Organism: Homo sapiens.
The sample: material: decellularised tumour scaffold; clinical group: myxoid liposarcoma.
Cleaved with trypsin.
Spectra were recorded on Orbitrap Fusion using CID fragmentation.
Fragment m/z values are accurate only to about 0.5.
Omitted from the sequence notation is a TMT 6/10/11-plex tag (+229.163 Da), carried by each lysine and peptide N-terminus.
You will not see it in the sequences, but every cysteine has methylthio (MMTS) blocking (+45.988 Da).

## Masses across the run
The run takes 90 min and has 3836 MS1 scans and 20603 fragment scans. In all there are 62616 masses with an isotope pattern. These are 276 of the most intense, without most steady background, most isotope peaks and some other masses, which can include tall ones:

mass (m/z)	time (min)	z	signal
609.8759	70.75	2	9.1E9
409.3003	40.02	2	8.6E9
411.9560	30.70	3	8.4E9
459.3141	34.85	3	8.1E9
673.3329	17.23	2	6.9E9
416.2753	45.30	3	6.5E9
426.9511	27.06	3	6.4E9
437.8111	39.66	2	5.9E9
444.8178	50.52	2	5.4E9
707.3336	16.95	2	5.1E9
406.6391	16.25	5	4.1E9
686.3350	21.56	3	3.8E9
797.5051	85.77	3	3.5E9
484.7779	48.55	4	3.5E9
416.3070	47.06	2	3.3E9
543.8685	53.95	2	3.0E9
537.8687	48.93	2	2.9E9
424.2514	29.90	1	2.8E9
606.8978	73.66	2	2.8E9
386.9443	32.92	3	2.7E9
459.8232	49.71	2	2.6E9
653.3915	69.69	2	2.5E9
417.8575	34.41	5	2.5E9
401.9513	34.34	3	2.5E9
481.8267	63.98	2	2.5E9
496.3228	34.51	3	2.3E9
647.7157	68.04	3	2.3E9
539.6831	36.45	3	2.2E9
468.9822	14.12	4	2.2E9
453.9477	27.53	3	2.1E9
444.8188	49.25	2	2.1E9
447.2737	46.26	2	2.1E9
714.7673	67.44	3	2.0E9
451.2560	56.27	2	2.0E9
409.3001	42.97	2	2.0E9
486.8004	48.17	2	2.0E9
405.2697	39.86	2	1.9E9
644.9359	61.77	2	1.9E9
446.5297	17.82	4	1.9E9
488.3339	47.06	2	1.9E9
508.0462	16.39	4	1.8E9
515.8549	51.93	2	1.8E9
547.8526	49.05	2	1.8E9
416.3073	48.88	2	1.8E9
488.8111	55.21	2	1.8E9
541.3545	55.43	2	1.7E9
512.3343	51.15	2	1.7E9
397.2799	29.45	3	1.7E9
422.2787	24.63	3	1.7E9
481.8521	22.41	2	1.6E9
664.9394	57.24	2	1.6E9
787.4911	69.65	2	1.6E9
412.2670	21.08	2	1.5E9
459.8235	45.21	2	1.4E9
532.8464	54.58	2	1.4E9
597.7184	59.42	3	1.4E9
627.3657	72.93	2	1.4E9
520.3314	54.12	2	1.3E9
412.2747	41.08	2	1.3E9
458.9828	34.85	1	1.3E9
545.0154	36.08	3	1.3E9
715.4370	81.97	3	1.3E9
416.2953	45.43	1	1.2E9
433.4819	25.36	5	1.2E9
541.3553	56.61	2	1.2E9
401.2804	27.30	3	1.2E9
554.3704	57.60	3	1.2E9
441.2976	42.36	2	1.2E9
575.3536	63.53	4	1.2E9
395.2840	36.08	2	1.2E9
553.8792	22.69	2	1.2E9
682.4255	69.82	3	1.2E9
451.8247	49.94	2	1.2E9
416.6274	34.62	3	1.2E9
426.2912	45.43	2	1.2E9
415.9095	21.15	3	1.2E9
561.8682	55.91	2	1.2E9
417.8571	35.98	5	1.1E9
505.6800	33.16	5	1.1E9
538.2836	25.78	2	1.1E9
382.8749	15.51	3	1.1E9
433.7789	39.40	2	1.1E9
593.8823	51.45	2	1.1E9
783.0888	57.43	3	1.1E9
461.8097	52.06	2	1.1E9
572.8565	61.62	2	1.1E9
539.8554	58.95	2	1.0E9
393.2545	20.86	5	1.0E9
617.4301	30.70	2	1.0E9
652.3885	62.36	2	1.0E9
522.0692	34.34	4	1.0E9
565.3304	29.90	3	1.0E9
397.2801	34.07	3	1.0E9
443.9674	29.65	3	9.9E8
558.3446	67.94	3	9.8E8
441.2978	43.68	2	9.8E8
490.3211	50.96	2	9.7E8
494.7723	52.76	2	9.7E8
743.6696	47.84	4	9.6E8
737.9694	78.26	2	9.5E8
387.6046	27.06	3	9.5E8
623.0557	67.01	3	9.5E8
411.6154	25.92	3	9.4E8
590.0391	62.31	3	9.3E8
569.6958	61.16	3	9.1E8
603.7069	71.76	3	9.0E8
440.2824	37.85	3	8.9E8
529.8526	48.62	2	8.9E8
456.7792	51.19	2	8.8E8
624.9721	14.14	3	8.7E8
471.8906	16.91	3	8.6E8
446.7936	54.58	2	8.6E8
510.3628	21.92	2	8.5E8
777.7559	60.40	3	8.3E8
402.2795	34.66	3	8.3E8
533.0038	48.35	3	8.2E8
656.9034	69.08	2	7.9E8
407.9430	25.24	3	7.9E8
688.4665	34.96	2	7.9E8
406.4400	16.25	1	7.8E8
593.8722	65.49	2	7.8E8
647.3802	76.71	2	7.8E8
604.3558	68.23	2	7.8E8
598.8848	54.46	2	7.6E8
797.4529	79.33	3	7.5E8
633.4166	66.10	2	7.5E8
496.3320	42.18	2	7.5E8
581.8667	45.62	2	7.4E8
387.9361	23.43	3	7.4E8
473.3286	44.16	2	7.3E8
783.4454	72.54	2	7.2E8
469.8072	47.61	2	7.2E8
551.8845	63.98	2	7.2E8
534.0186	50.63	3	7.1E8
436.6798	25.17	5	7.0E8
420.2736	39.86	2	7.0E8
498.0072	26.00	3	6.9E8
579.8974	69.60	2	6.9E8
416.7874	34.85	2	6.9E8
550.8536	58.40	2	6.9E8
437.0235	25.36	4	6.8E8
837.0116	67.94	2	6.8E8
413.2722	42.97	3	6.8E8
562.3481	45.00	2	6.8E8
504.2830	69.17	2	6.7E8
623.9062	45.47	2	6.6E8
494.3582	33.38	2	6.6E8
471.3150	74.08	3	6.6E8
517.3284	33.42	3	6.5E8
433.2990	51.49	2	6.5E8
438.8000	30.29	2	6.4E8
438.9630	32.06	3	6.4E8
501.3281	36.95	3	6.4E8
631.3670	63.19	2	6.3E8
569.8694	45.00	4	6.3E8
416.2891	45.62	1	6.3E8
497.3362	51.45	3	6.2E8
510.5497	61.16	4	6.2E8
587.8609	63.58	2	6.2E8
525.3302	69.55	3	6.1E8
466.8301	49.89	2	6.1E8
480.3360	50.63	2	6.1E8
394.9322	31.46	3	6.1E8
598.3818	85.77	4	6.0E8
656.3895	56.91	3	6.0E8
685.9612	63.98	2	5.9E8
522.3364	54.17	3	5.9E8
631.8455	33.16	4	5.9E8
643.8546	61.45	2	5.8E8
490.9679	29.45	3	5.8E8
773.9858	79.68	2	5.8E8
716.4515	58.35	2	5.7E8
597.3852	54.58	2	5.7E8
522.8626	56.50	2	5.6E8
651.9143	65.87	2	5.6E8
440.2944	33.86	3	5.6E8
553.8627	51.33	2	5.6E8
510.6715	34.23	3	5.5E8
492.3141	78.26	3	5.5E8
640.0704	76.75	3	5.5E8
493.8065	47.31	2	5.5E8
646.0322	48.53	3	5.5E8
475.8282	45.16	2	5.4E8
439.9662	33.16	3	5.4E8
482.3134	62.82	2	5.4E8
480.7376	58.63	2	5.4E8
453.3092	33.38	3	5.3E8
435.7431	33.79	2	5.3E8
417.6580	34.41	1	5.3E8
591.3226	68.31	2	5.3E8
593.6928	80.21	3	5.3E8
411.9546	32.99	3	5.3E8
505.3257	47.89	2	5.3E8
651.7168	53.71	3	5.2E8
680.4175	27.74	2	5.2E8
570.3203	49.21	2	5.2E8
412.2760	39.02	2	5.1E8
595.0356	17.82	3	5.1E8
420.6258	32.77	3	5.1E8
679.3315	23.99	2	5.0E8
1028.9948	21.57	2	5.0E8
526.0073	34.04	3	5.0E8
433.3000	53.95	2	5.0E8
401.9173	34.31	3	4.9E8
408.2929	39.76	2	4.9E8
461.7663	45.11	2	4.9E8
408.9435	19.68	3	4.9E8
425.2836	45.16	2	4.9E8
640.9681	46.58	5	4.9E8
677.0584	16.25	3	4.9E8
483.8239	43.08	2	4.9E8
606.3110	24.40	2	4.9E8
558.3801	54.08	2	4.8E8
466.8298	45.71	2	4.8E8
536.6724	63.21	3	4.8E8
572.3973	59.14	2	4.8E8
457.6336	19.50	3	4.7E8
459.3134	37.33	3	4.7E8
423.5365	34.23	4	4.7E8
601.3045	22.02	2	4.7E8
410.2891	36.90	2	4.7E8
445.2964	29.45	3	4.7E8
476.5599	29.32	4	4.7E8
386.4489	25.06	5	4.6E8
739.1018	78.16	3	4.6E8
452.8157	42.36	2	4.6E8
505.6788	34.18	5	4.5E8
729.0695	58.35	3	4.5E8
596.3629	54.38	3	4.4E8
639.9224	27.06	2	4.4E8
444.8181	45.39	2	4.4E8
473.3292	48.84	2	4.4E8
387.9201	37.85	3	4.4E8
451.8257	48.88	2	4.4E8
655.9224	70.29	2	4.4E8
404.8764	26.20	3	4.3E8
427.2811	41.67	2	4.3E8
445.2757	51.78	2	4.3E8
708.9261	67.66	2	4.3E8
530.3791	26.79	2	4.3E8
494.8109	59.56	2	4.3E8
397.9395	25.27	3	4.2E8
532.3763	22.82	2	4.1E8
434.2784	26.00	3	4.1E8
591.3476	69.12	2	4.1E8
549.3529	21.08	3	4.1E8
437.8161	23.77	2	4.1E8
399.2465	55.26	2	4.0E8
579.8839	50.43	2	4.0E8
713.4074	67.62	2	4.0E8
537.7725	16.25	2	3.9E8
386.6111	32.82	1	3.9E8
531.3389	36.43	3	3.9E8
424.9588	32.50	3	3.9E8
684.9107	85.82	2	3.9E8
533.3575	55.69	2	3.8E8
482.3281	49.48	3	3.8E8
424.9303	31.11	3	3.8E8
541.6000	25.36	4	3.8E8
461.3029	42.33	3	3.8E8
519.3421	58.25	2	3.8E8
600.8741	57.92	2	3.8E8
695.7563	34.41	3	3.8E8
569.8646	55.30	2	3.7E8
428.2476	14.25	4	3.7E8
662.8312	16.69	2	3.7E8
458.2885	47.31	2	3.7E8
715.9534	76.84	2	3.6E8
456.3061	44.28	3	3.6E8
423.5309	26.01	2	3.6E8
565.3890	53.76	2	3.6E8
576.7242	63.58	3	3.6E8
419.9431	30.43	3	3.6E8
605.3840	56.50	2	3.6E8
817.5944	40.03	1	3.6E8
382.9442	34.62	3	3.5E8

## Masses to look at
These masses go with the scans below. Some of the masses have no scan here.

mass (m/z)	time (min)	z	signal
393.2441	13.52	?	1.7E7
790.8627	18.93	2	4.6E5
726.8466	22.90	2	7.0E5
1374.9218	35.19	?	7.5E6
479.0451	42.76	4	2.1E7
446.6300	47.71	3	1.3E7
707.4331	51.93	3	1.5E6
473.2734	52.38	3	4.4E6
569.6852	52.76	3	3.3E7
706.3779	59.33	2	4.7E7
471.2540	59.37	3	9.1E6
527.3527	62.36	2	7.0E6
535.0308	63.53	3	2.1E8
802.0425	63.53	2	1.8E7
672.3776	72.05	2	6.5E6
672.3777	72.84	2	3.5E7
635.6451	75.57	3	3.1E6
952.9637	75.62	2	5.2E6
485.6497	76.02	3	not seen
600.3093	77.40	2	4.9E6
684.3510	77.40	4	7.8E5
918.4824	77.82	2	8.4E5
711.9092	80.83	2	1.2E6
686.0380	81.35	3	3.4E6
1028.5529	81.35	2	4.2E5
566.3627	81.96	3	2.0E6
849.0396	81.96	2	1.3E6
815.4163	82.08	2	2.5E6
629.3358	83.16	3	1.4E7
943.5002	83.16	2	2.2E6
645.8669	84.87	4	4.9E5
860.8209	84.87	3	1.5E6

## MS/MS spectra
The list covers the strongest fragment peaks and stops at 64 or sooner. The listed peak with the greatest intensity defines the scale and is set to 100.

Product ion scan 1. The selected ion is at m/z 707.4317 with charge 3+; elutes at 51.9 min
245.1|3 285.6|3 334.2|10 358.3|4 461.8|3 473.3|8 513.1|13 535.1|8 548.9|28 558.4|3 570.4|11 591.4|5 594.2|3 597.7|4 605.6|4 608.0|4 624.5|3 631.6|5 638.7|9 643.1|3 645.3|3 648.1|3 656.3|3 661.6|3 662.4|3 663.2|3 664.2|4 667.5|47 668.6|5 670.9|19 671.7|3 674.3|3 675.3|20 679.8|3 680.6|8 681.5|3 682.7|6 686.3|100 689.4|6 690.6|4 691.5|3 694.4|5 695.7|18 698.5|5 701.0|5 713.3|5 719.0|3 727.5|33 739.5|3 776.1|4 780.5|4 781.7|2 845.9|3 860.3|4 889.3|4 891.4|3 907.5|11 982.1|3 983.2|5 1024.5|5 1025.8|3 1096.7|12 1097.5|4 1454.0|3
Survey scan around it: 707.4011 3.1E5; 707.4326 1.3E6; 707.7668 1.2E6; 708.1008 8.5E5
Peak annotations: {"y4^2": 334.2, "y1-H2O": 358.3, "y2": 473.3, "y7^2": 513.1, "y3": 570.4, "y9^2": 605.6, "y4": 667.5, "y4+i": 668.6, "b8^2": 670.9, "b9^2": 727.5, "b10^2": 776.1, "y5": 780.5, "y7": 1024.5, "b5": 1025.8, "b6": 1096.7, "b6+i": 1097.5, "b9": 1454.0}
Rank 1: LKNPNAPM(ox)LPPPK [99%]

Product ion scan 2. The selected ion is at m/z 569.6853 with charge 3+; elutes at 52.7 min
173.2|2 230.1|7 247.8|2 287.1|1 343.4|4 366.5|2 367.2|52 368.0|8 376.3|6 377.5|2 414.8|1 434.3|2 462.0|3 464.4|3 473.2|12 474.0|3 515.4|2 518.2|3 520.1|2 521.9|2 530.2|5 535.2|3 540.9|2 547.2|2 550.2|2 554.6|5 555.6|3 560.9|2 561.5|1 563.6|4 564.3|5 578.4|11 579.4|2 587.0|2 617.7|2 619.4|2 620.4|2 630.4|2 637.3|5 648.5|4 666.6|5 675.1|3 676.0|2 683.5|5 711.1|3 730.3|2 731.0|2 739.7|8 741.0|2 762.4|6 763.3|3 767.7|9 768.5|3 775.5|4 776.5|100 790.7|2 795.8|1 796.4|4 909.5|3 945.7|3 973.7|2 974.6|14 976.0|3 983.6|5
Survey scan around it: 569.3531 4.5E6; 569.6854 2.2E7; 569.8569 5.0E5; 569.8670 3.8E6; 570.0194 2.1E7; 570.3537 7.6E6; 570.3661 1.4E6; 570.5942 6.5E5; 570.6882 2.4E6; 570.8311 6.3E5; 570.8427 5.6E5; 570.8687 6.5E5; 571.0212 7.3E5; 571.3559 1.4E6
Peak annotations: {"y2^2": 367.2, "y1": 376.3, "y4^2": 473.2, "b3": 535.2, "b4": 648.5, "b8^2": 666.6, "y8^2": 711.1, "b5": 762.4, "b5+i": 763.3, "y4": 945.7, "b7": 974.6}
Rank 1: GFTLNPDKK [99%]

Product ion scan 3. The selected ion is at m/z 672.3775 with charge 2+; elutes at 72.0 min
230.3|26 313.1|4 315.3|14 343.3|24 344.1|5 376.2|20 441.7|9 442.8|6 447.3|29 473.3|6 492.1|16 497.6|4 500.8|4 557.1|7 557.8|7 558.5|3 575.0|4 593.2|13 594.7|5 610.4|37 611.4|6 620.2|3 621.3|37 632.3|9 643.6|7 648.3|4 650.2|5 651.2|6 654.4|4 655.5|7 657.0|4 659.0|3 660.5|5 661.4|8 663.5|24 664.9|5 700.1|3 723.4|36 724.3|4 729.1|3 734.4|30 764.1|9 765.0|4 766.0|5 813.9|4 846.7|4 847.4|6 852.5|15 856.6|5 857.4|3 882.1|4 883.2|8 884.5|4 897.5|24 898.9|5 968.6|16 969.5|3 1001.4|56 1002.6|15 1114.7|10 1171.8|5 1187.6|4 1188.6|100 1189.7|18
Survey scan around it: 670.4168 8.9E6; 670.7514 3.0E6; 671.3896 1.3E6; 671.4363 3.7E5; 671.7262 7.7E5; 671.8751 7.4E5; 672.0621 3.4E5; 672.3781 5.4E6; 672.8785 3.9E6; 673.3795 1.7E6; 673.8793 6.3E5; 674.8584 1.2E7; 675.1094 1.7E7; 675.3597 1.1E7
Peak annotations: {"a1": 315.3, "b1": 343.3, "y1": 376.2, "y2": 447.3, "b2": 492.1, "a3": 593.2, "y3": 610.4, "y3+i": 611.4, "b3": 621.3, "p-H2O^2": 663.5, "y4": 723.4, "y4+i": 724.3, "b4": 734.4, "y5": 852.5, "b5": 897.5, "b6": 968.6, "b6+i": 969.5, "y6": 1001.4, "y6+i": 1002.6}
Rank 1: LCELYAK [50%]; or ICELYAK [50%]

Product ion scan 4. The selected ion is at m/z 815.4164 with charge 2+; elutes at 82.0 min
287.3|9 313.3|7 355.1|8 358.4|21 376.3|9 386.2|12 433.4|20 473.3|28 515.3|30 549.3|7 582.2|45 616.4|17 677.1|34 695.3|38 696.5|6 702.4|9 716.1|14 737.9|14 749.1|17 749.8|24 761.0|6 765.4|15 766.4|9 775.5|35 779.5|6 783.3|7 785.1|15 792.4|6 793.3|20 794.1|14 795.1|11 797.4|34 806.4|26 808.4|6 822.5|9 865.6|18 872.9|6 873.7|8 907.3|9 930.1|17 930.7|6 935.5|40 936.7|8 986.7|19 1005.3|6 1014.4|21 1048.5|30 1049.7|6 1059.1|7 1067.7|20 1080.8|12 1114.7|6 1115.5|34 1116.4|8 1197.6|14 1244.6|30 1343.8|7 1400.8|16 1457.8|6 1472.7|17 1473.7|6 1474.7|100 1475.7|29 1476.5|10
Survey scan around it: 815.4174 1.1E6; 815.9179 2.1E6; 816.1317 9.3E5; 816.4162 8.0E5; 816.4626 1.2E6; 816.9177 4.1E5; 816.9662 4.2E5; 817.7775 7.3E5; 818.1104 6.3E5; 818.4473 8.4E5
Peak annotations: {"b1": 287.3, "a2 or y1-H2O": 358.4, "y1": 376.3, "b2": 386.2, "y2 or y6^2": 433.4, "b3": 515.3, "y8-H2O^2": 549.3, "y3": 582.2, "b4": 616.4, "y4": 695.3, "y4+i": 696.5, "b5": 765.4, "b5+i": 766.4, "p-H2O^2": 806.4, "y5": 808.4, "b6": 822.5, "y6": 865.6, "b7": 935.5, "b7+i": 936.7, "y7": 1014.4, "b8": 1048.5, "b8+i": 1049.7, "y8": 1115.5, "y8+i": 1116.4, "b9": 1197.6, "y9": 1244.6, "y10": 1343.8}
Rank 1: GVETCGILCGK [99%]

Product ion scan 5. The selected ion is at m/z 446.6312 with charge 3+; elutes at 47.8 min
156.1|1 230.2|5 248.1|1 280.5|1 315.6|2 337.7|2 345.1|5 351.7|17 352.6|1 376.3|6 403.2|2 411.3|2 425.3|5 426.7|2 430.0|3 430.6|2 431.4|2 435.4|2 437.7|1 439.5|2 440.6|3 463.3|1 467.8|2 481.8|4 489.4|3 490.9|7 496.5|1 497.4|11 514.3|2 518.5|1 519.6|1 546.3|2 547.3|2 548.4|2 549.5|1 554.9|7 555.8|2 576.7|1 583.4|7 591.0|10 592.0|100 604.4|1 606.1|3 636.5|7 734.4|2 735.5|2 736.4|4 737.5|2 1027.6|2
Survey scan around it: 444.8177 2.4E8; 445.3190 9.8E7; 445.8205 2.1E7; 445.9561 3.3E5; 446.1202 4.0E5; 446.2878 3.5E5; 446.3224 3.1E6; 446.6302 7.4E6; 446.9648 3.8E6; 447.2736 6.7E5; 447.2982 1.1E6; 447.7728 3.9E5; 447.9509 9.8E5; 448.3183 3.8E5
Peak annotations: {"y4^2": 351.7, "y1": 376.3, "b5^2": 425.3, "b6^2": 481.8, "y2": 489.4, "b3": 636.5}
Rank 1: LRHNVIK [75%]

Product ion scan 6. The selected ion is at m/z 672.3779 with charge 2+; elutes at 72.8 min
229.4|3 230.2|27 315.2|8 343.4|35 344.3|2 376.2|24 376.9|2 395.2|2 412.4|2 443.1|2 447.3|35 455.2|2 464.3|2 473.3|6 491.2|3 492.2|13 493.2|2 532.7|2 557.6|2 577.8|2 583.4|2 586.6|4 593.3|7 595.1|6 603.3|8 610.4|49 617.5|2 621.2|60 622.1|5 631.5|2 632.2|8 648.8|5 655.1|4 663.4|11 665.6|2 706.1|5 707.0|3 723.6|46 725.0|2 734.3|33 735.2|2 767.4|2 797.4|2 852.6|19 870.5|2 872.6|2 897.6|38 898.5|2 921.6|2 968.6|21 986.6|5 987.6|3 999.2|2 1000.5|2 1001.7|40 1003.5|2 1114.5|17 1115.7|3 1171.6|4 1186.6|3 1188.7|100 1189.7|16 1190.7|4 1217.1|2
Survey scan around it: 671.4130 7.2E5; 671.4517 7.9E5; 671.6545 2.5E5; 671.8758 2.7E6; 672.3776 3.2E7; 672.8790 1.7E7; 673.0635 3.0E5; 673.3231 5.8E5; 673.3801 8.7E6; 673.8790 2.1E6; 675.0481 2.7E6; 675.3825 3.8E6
Peak annotations: {"a1": 315.2, "b1": 343.4, "y1": 376.2, "y2": 447.3, "a2": 464.3, "b2": 492.2, "b2+i": 493.2, "b3-H2O": 603.3, "y3": 610.4, "b3": 621.2, "b3+i": 622.1, "p-H2O^2": 663.4, "y4": 723.6, "b4": 734.3, "b4+i": 735.2, "y5": 852.6, "b5": 897.6, "b5+i": 898.5, "b6": 968.6, "y6": 1001.7}
Rank 1: LCELYAK [50%]; or ICELYAK [50%]

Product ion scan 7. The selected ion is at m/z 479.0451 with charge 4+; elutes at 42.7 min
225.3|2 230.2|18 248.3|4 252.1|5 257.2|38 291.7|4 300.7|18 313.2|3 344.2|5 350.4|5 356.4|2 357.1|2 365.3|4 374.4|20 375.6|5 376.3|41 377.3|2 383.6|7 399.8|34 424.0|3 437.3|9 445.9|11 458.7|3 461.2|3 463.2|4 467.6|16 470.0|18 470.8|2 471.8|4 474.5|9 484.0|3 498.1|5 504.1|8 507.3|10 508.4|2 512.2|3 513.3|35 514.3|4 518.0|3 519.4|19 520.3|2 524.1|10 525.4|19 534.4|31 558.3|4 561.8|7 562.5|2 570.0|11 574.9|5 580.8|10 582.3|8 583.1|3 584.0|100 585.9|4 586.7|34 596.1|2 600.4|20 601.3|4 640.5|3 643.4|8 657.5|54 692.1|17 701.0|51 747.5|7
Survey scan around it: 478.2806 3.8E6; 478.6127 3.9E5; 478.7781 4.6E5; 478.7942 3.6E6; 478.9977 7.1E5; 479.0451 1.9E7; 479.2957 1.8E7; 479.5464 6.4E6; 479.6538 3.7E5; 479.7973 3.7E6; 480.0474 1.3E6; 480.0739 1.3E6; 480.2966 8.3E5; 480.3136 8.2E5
Peak annotations: {"y2^2": 257.2, "y3^2": 300.7, "b1": 344.2, "y4^2": 374.4, "y1": 376.3, "y1+i": 377.3, "b3^2": 399.8, "y2": 513.3, "y2+i": 514.3, "y10^3": 524.1, "b6-H2O^2": 525.4, "b6^2": 534.4, "y3-H2O": 582.3, "b7^2": 584.0, "y3": 600.4, "y3+i": 601.3, "b8^2": 657.5, "b9-H2O^2": 692.1, "b9^2": 701.0, "y4": 747.5}
Rank 1: NPKPATVFSHK [99%]

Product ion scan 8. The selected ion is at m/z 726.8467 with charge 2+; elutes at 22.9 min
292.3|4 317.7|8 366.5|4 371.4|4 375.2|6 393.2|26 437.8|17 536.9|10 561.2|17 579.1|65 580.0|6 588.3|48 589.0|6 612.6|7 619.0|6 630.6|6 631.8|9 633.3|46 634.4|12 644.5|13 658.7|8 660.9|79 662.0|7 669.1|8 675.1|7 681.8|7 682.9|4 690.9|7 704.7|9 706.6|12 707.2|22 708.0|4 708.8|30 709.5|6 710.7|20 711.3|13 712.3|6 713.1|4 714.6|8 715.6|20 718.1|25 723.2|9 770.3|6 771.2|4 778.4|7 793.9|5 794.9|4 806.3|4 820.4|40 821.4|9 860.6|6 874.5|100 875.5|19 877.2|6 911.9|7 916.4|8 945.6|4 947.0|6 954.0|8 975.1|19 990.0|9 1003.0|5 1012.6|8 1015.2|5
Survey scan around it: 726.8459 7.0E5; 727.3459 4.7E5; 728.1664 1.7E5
Peak annotations: none made
Rank 1: none found

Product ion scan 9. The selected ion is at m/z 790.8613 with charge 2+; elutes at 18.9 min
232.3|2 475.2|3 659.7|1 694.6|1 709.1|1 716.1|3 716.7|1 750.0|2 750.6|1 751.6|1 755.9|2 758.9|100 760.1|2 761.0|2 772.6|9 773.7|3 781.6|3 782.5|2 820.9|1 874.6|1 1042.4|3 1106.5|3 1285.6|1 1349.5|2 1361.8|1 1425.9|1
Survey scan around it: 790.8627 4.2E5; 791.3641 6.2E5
Peak annotations: {"y4": 475.2, "p-H2O^2": 781.6, "b8": 1106.5, "b10": 1349.5}
Rank 1: M(ox)EAATNQDQDGR [60%]

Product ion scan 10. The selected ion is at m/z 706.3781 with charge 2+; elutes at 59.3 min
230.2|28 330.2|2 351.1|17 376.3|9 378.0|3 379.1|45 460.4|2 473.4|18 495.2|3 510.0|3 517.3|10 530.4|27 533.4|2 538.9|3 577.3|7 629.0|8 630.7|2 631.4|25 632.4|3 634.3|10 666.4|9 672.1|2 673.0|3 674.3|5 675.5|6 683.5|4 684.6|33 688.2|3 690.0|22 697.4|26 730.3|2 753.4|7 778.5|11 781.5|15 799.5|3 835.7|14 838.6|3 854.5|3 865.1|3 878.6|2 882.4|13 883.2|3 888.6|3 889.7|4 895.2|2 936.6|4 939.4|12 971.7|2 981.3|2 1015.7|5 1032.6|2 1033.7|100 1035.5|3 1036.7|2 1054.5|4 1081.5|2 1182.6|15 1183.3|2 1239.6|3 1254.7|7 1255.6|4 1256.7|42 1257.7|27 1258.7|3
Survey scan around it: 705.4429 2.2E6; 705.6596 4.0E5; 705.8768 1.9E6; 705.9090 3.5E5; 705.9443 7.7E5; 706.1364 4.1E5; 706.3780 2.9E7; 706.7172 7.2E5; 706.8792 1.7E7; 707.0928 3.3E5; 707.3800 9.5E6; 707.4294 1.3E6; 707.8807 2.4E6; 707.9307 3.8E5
Peak annotations: {"a1": 351.1, "y1": 376.3, "b1": 379.1, "y2": 473.4, "y8^2": 517.3, "y3": 530.4, "b3": 577.3, "y4": 631.4, "y4+i": 632.4, "b4": 634.3, "p-H2O^2": 697.4, "a5": 753.4, "y5": 778.5, "b5": 781.5, "y6": 835.7, "a6": 854.5, "b6": 882.4, "b6+i": 883.2, "y7": 936.6, "b7": 939.4, "y8-H2O": 1015.7, "y8": 1033.7}
Rank 1: CPTGFTGPK [99%]

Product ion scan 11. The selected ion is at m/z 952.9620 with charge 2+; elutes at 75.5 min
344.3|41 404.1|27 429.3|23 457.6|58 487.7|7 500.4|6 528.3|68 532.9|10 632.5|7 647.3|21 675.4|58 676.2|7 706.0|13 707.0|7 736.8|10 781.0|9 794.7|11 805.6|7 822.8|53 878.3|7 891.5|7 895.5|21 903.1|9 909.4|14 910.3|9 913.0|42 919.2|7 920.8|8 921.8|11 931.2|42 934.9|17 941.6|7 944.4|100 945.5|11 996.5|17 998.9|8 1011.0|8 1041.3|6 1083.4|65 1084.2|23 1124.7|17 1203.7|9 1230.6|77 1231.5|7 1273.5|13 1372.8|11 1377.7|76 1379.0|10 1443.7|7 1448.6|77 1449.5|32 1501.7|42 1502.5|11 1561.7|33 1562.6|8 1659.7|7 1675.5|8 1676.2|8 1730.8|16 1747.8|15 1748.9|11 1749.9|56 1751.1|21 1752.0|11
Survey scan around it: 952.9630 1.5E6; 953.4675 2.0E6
Peak annotations: {"b1": 344.3, "y4": 404.1, "a2": 429.3, "a3": 500.4, "b3": 528.3, "y6": 632.5, "a4": 647.3, "b4": 675.4, "b4+i": 676.2, "a5": 794.7, "b5-NH3": 805.6, "b5": 822.8, "y8-NH3": 878.3, "b6-H2O": 891.5, "y8": 895.5, "b6": 909.4, "b6+i": 910.3, "p-H2O^2": 944.4, "y9": 996.5, "y10": 1083.4, "y10+i": 1084.2, "b8": 1124.7, "y11": 1230.6, "y11+i": 1231.5, "b9": 1273.5, "b10": 1372.8, "y12": 1377.7, "y13": 1448.6, "y13+i": 1449.5, "b11": 1501.7, "y14": 1561.7, "y14+i": 1562.6, "b13": 1659.7, "b14": 1730.8}
Rank 1: NIAFFSTNCVEGTAR [99%]

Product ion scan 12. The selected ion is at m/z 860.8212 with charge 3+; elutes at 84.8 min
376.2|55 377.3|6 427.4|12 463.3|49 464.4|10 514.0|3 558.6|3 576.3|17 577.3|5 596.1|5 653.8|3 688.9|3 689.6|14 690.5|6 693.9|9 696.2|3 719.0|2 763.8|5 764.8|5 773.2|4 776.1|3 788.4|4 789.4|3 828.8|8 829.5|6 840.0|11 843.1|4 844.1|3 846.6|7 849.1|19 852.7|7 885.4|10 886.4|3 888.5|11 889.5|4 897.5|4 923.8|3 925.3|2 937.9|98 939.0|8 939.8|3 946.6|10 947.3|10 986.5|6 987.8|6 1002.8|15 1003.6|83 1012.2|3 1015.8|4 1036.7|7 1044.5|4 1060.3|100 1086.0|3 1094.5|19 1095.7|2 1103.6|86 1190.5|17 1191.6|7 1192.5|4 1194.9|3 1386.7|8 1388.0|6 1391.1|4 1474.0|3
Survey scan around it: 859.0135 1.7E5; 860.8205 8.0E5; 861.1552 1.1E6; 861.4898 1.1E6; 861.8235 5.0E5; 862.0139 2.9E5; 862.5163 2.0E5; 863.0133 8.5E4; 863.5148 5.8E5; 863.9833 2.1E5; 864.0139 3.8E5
Peak annotations: {"y1": 376.2, "y1+i": 377.3, "y2": 463.3, "y2+i": 464.4, "y3": 576.3, "y3+i": 577.3, "y4": 689.6, "y4+i": 690.5, "b12^2": 693.9, "y5": 788.4, "b15^2": 846.6, "b7": 885.4, "b7+i": 886.4, "b17^2": 946.6, "b8": 986.5, "b18^2": 1002.8, "y7": 1036.7, "b20-H2O^2 or b20-NH3^2": 1094.5, "b20^2": 1103.6, "b10": 1190.5, "b10+i": 1191.6, "b12": 1386.7}
Rank 1: VSANQGVTGM(ox)PVSAFTVILSK [99%]

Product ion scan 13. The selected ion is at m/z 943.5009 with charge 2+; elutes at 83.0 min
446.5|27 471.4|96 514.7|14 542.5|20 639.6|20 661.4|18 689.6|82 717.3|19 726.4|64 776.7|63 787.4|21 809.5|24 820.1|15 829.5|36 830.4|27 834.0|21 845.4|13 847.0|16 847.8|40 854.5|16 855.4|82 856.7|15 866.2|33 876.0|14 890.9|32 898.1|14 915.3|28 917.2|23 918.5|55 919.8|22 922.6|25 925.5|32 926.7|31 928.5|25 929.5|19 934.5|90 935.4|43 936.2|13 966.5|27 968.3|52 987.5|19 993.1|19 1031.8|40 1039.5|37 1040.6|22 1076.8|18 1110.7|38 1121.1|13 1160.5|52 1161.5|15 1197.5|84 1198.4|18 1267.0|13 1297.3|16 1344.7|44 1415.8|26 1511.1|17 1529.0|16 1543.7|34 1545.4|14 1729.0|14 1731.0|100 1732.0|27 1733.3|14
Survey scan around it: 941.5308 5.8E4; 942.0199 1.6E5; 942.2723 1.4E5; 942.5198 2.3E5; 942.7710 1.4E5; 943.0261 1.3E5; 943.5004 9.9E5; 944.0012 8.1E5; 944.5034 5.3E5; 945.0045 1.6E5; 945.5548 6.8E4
Peak annotations: {"b2": 471.4, "b3": 542.5, "y3": 639.6, "a4": 661.4, "b4": 689.6, "y4": 726.4, "b5": 776.7, "b6-H2O": 829.5, "b6": 847.8, "y5": 855.4, "b7": 918.5, "p-H2O^2": 934.5, "y6": 968.3, "b8": 1031.8, "y7": 1039.5, "y7+i": 1040.6, "y8": 1110.7, "b9": 1160.5, "b9+i": 1161.5, "y9": 1197.5, "y9+i": 1198.4, "y10": 1344.7, "y11": 1415.8, "y12": 1543.7}
Rank 1: LQAFSAAIESCNK [99%]

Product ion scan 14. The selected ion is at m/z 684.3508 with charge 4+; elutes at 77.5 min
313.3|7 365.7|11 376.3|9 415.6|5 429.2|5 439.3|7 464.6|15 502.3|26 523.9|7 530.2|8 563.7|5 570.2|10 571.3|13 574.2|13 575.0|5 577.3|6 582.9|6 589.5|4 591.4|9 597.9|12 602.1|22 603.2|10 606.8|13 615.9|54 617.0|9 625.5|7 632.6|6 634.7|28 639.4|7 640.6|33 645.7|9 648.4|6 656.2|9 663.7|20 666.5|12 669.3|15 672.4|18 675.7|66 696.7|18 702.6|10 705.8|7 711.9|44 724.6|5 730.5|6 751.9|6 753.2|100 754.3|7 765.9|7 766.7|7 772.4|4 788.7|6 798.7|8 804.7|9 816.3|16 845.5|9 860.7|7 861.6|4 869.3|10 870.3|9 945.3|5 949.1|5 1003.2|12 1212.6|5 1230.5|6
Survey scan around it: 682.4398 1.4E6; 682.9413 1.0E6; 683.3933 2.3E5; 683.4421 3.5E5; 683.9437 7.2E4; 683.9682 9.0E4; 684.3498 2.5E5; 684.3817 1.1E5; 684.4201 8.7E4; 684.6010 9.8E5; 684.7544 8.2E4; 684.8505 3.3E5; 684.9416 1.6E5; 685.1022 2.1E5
Peak annotations: {"y3": 439.3, "y8^2": 523.9, "y4": 602.1, "y4+i": 603.2, "y10-H2O^2": 606.8, "y10^2": 615.9, "b12^3": 640.6, "y11^2": 672.4, "b7^2": 696.7, "b14^3": 711.9, "b8^2": 753.2, "b16^3": 804.7, "y6": 816.3, "b10^2": 845.5, "y7": 945.3, "y10": 1230.5}
Rank 1: KFHYLPFLPSTEDVYDCR [95%]

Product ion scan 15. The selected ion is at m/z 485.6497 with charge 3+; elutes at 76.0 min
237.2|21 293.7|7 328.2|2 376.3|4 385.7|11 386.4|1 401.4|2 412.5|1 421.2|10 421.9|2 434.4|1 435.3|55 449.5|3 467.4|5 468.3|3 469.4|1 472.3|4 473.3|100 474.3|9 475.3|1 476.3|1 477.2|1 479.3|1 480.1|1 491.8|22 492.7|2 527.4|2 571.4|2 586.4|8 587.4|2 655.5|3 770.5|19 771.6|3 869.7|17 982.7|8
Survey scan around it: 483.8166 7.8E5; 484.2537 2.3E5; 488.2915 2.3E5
Peak annotations: {"y2^2": 237.2, "y3^2": 293.7, "b4^2": 328.2, "y1": 376.3, "b5^2": 385.7, "b6^2": 435.3, "y2": 473.3, "y2+i": 474.3, "b7^2": 491.8, "b3": 527.4, "y3": 586.4, "y3+i": 587.4, "b4": 655.5, "b5": 770.5, "b5+i": 771.6, "b6": 869.7, "b7": 982.7}
Rank 1: ALLQDVLPK [99%]

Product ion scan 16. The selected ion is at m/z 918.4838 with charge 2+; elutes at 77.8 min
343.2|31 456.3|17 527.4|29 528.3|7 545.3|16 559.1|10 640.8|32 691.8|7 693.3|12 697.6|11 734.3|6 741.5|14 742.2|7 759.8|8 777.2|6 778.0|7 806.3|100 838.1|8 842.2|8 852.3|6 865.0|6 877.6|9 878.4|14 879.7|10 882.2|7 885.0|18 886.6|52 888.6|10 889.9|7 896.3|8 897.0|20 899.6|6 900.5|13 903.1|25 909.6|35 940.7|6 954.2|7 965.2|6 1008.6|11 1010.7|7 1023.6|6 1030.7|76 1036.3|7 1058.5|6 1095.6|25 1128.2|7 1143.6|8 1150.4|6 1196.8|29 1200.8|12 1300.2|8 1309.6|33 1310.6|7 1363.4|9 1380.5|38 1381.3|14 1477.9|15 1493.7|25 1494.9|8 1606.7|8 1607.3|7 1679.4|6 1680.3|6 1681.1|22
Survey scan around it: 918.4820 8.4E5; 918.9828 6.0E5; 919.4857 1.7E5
Peak annotations: {"b1": 343.2, "b2": 456.3, "b3": 527.4, "b3+i": 528.3, "b4": 640.8, "y6": 693.3, "b5": 741.5, "y7": 806.3, "p-H2O^2": 909.6, "y9": 1008.6, "b8": 1030.7, "y10": 1095.6, "b9": 1143.6, "y11": 1196.8, "b10": 1200.8, "y12": 1309.6, "y12+i": 1310.6, "y13": 1380.5, "y13+i": 1381.3, "b12": 1477.9, "y14": 1493.7}
Rank 1: LLALTSSDLGCQPSR [99%]

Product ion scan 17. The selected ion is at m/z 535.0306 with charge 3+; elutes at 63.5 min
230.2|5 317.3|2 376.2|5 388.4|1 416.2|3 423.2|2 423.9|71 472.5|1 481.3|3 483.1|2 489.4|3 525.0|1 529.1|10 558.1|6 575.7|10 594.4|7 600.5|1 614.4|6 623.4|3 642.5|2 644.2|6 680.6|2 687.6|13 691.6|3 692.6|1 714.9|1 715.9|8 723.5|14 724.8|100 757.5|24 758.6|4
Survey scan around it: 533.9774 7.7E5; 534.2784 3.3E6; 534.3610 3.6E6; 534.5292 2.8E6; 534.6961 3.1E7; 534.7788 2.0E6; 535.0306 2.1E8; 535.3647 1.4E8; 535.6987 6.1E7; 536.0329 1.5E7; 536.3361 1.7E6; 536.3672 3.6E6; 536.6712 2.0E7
Peak annotations: {"b1": 317.3, "y1": 376.2, "b2": 416.2, "y3^2 or y7-H2O^3": 423.9, "y4^2": 481.3, "y2": 489.4, "b6^2": 558.1, "y6^2": 594.4, "b4": 642.5, "y7^2": 644.2, "b5": 757.5, "b5+i": 758.6}
Rank 1: SVLLDKIK [99%]

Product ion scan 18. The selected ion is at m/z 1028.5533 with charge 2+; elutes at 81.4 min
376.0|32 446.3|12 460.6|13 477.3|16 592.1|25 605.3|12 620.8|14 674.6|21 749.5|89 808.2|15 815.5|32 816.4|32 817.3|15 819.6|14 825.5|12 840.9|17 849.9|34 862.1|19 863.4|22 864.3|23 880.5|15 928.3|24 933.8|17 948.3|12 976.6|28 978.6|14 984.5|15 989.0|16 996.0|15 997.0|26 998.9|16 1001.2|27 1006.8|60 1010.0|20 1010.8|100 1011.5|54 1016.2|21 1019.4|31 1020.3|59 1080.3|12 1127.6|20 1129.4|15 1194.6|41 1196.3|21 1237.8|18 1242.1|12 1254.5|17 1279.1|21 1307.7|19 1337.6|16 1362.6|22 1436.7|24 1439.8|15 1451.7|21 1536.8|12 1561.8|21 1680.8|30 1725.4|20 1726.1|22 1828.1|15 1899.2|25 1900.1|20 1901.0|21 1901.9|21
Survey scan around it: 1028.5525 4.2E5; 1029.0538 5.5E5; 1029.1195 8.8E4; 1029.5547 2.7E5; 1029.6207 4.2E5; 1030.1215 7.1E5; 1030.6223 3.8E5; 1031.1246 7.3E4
Peak annotations: {"y1": 376.0, "y2": 477.3, "a3": 592.1, "y3": 605.3, "b4": 749.5, "y5": 819.6, "y6": 933.8, "b6": 976.6, "p-H2O^2": 1019.4, "y8": 1194.6, "y9": 1307.7, "y10": 1436.7, "b10": 1451.7, "b11-H2O": 1561.8, "b12": 1680.8}
Rank 1: CQLEINFNTLQTK [99%]

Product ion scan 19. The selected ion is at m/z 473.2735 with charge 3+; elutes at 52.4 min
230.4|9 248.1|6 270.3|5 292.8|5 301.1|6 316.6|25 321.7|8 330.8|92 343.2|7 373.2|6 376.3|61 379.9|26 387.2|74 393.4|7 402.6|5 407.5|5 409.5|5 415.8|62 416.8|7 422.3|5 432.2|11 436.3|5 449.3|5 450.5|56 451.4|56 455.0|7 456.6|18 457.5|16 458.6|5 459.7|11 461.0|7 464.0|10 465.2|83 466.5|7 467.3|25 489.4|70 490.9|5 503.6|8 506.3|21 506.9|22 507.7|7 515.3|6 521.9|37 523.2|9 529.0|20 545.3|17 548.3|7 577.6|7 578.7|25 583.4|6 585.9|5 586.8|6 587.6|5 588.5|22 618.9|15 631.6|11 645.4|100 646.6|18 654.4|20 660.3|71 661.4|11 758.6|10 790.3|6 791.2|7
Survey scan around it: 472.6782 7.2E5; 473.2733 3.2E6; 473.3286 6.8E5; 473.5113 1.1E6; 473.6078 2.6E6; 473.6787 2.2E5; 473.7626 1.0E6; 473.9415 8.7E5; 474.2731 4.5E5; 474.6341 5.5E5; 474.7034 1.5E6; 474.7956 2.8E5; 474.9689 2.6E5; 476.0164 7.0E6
Peak annotations: {"b4-H2O^2": 321.7, "b4^2": 330.8, "y1": 376.3, "y5^2": 379.9, "b5^2": 387.2, "b6^2": 415.8, "b2": 436.3, "b7^2": 465.2, "p-H2O^3": 467.3, "y2": 489.4, "b8^2": 521.9, "b3": 523.2, "y3": 588.5, "y4": 645.4, "y4+i": 646.6, "b4": 660.3, "b4+i": 661.4, "y5": 758.6}
Rank 1: GCSHIGVLK [99%]

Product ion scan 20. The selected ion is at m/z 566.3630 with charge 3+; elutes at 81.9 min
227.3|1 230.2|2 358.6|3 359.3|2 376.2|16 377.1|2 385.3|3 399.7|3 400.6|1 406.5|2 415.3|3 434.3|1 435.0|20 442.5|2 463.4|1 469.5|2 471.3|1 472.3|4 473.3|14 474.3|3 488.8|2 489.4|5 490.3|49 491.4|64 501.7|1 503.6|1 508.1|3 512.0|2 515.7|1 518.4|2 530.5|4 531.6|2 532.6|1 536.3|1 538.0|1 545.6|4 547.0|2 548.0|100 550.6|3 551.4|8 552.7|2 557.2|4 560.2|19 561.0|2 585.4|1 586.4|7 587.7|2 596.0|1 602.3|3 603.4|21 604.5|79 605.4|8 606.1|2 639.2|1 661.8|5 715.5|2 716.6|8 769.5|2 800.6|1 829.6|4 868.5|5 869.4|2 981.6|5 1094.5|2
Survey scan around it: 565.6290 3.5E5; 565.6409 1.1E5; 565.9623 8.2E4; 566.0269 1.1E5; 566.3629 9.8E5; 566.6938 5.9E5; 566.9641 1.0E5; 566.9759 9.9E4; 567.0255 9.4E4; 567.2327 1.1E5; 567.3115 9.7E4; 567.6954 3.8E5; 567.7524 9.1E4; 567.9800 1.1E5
Peak annotations: {"y1": 376.2, "y1+i": 377.1, "b6^2": 385.3, "y5^2": 415.3, "b7^2": 435.0, "y2-H2O": 472.3, "y2-NH3": 473.3, "y2-NH3+i": 474.3, "y2": 490.3, "b8^2": 491.4, "b9^2": 548.0, "b4-H2O": 551.4, "y3-NH3": 586.4, "y3": 603.4, "b10^2": 604.5, "y4": 716.6, "b6": 769.5, "y5": 829.6, "b7": 868.5, "b7+i": 869.4, "b8": 981.6}
Rank 1: GGPQSLVILLNK [99%]

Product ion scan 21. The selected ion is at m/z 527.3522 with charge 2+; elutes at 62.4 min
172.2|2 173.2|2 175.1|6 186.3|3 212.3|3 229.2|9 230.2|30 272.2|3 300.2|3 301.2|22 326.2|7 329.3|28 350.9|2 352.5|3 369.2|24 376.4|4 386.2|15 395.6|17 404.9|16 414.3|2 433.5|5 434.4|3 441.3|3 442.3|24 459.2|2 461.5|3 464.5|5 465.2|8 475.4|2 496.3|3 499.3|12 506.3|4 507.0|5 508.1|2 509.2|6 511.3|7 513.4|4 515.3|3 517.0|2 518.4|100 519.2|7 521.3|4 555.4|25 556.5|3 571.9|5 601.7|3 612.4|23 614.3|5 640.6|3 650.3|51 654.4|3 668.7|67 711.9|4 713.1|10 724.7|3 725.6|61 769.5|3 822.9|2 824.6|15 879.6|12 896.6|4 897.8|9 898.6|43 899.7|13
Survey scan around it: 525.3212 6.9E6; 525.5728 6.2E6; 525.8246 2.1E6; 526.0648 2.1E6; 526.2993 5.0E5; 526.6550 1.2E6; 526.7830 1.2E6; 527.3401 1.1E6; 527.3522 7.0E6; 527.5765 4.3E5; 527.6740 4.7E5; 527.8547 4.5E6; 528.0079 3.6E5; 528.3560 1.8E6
Peak annotations: {"y1": 175.1, "y3-NH3": 272.2, "a1": 301.2, "b1": 329.3, "y4-NH3": 369.2, "y4": 386.2, "a2": 414.3, "b2": 442.3, "y5": 499.3, "p-H2O^2": 518.4, "b3": 555.4, "b3+i": 556.5, "y6": 612.4, "y7": 725.6, "b7": 879.6}
Rank 1: VLILPGGR [98%]

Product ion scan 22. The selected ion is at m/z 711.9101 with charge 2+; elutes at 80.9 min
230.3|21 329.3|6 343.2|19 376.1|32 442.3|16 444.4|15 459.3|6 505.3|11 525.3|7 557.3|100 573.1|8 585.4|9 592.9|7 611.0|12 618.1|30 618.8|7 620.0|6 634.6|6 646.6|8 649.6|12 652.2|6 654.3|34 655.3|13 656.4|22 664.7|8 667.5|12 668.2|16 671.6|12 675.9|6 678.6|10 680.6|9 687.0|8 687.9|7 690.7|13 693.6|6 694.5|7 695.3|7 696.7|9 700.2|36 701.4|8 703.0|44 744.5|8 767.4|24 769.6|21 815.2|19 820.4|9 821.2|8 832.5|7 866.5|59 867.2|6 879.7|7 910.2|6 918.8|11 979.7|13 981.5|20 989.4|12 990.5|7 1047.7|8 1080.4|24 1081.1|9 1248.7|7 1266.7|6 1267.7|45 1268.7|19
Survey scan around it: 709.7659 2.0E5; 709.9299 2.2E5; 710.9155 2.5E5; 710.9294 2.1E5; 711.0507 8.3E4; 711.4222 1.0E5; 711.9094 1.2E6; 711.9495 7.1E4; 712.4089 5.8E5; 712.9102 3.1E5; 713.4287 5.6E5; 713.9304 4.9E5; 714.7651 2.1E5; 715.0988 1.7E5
Peak annotations: {"b1": 343.2, "y1": 376.1, "b2": 442.3, "y2": 505.3, "b3": 557.3, "y3": 654.3, "y3+i": 655.3, "b4": 656.4, "p-H2O^2": 703.0, "y4": 767.4, "b5": 769.6, "y5": 866.5, "y6": 981.5, "b7": 1047.7, "y7": 1080.4}
Rank 1: LVDVICEK [99%]

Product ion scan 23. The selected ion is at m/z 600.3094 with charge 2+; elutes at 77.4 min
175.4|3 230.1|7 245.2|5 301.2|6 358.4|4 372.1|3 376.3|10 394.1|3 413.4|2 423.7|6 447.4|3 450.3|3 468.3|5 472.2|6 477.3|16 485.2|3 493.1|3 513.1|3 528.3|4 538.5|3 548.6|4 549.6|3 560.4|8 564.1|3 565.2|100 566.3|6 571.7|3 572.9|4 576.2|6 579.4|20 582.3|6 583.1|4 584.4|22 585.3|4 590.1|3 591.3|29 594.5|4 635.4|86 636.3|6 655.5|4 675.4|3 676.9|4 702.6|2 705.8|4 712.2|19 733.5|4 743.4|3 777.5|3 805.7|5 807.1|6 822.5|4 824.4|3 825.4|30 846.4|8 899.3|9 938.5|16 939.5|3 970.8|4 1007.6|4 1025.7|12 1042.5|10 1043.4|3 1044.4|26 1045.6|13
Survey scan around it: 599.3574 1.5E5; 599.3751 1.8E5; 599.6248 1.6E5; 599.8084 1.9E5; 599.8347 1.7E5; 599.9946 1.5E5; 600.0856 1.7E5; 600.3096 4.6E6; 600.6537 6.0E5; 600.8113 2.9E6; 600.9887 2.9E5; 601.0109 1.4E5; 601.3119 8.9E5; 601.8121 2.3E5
Peak annotations: {"b1": 301.2, "b3": 565.2, "b3+i": 566.3, "p-H2O^2": 591.3, "y5": 635.4, "y5+i": 636.3, "b4": 712.2, "b5": 825.4, "y7": 899.3, "b6": 938.5, "b6+i": 939.5, "b7-H2O": 1007.6, "b7": 1025.7}
Rank 1: ACDFLLSR [99%]

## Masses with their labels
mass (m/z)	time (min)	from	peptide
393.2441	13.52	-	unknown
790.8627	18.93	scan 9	M(ox)EAATNQDQDGR (uncertain)
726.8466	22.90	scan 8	unknown
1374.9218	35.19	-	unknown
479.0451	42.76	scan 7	NPKPATVFSHK
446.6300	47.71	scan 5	LRHNVIK (uncertain)
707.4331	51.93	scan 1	LKNPNAPM(ox)LPPPK
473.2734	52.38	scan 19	GCSHIGVLK
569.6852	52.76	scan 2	GFTLNPDKK
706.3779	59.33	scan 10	CPTGFTGPK
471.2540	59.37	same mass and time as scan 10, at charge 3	CPTGFTGPK
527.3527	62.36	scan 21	VLILPGGR
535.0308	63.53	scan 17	SVLLDKIK
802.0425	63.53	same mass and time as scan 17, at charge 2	SVLLDKIK
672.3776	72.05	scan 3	LCELYAK (I or L uncertain)
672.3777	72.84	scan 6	LCELYAK (I or L uncertain)
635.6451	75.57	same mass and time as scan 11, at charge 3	NIAFFSTNCVEGTAR
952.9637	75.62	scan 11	NIAFFSTNCVEGTAR
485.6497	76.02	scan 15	ALLQDVLPK
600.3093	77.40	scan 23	ACDFLLSR
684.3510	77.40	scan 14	KFHYLPFLPSTEDVYDCR
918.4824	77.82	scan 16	LLALTSSDLGCQPSR
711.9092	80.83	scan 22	LVDVICEK
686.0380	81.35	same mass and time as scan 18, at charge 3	CQLEINFNTLQTK
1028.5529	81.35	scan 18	CQLEINFNTLQTK
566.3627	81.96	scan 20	GGPQSLVILLNK
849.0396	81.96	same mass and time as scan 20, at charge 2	GGPQSLVILLNK
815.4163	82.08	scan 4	GVETCGILCGK
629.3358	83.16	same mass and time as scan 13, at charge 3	LQAFSAAIESCNK
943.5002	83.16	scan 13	LQAFSAAIESCNK
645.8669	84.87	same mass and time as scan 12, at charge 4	VSANQGVTGM(ox)PVSAFTVILSK
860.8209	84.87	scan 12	VSANQGVTGM(ox)PVSAFTVILSK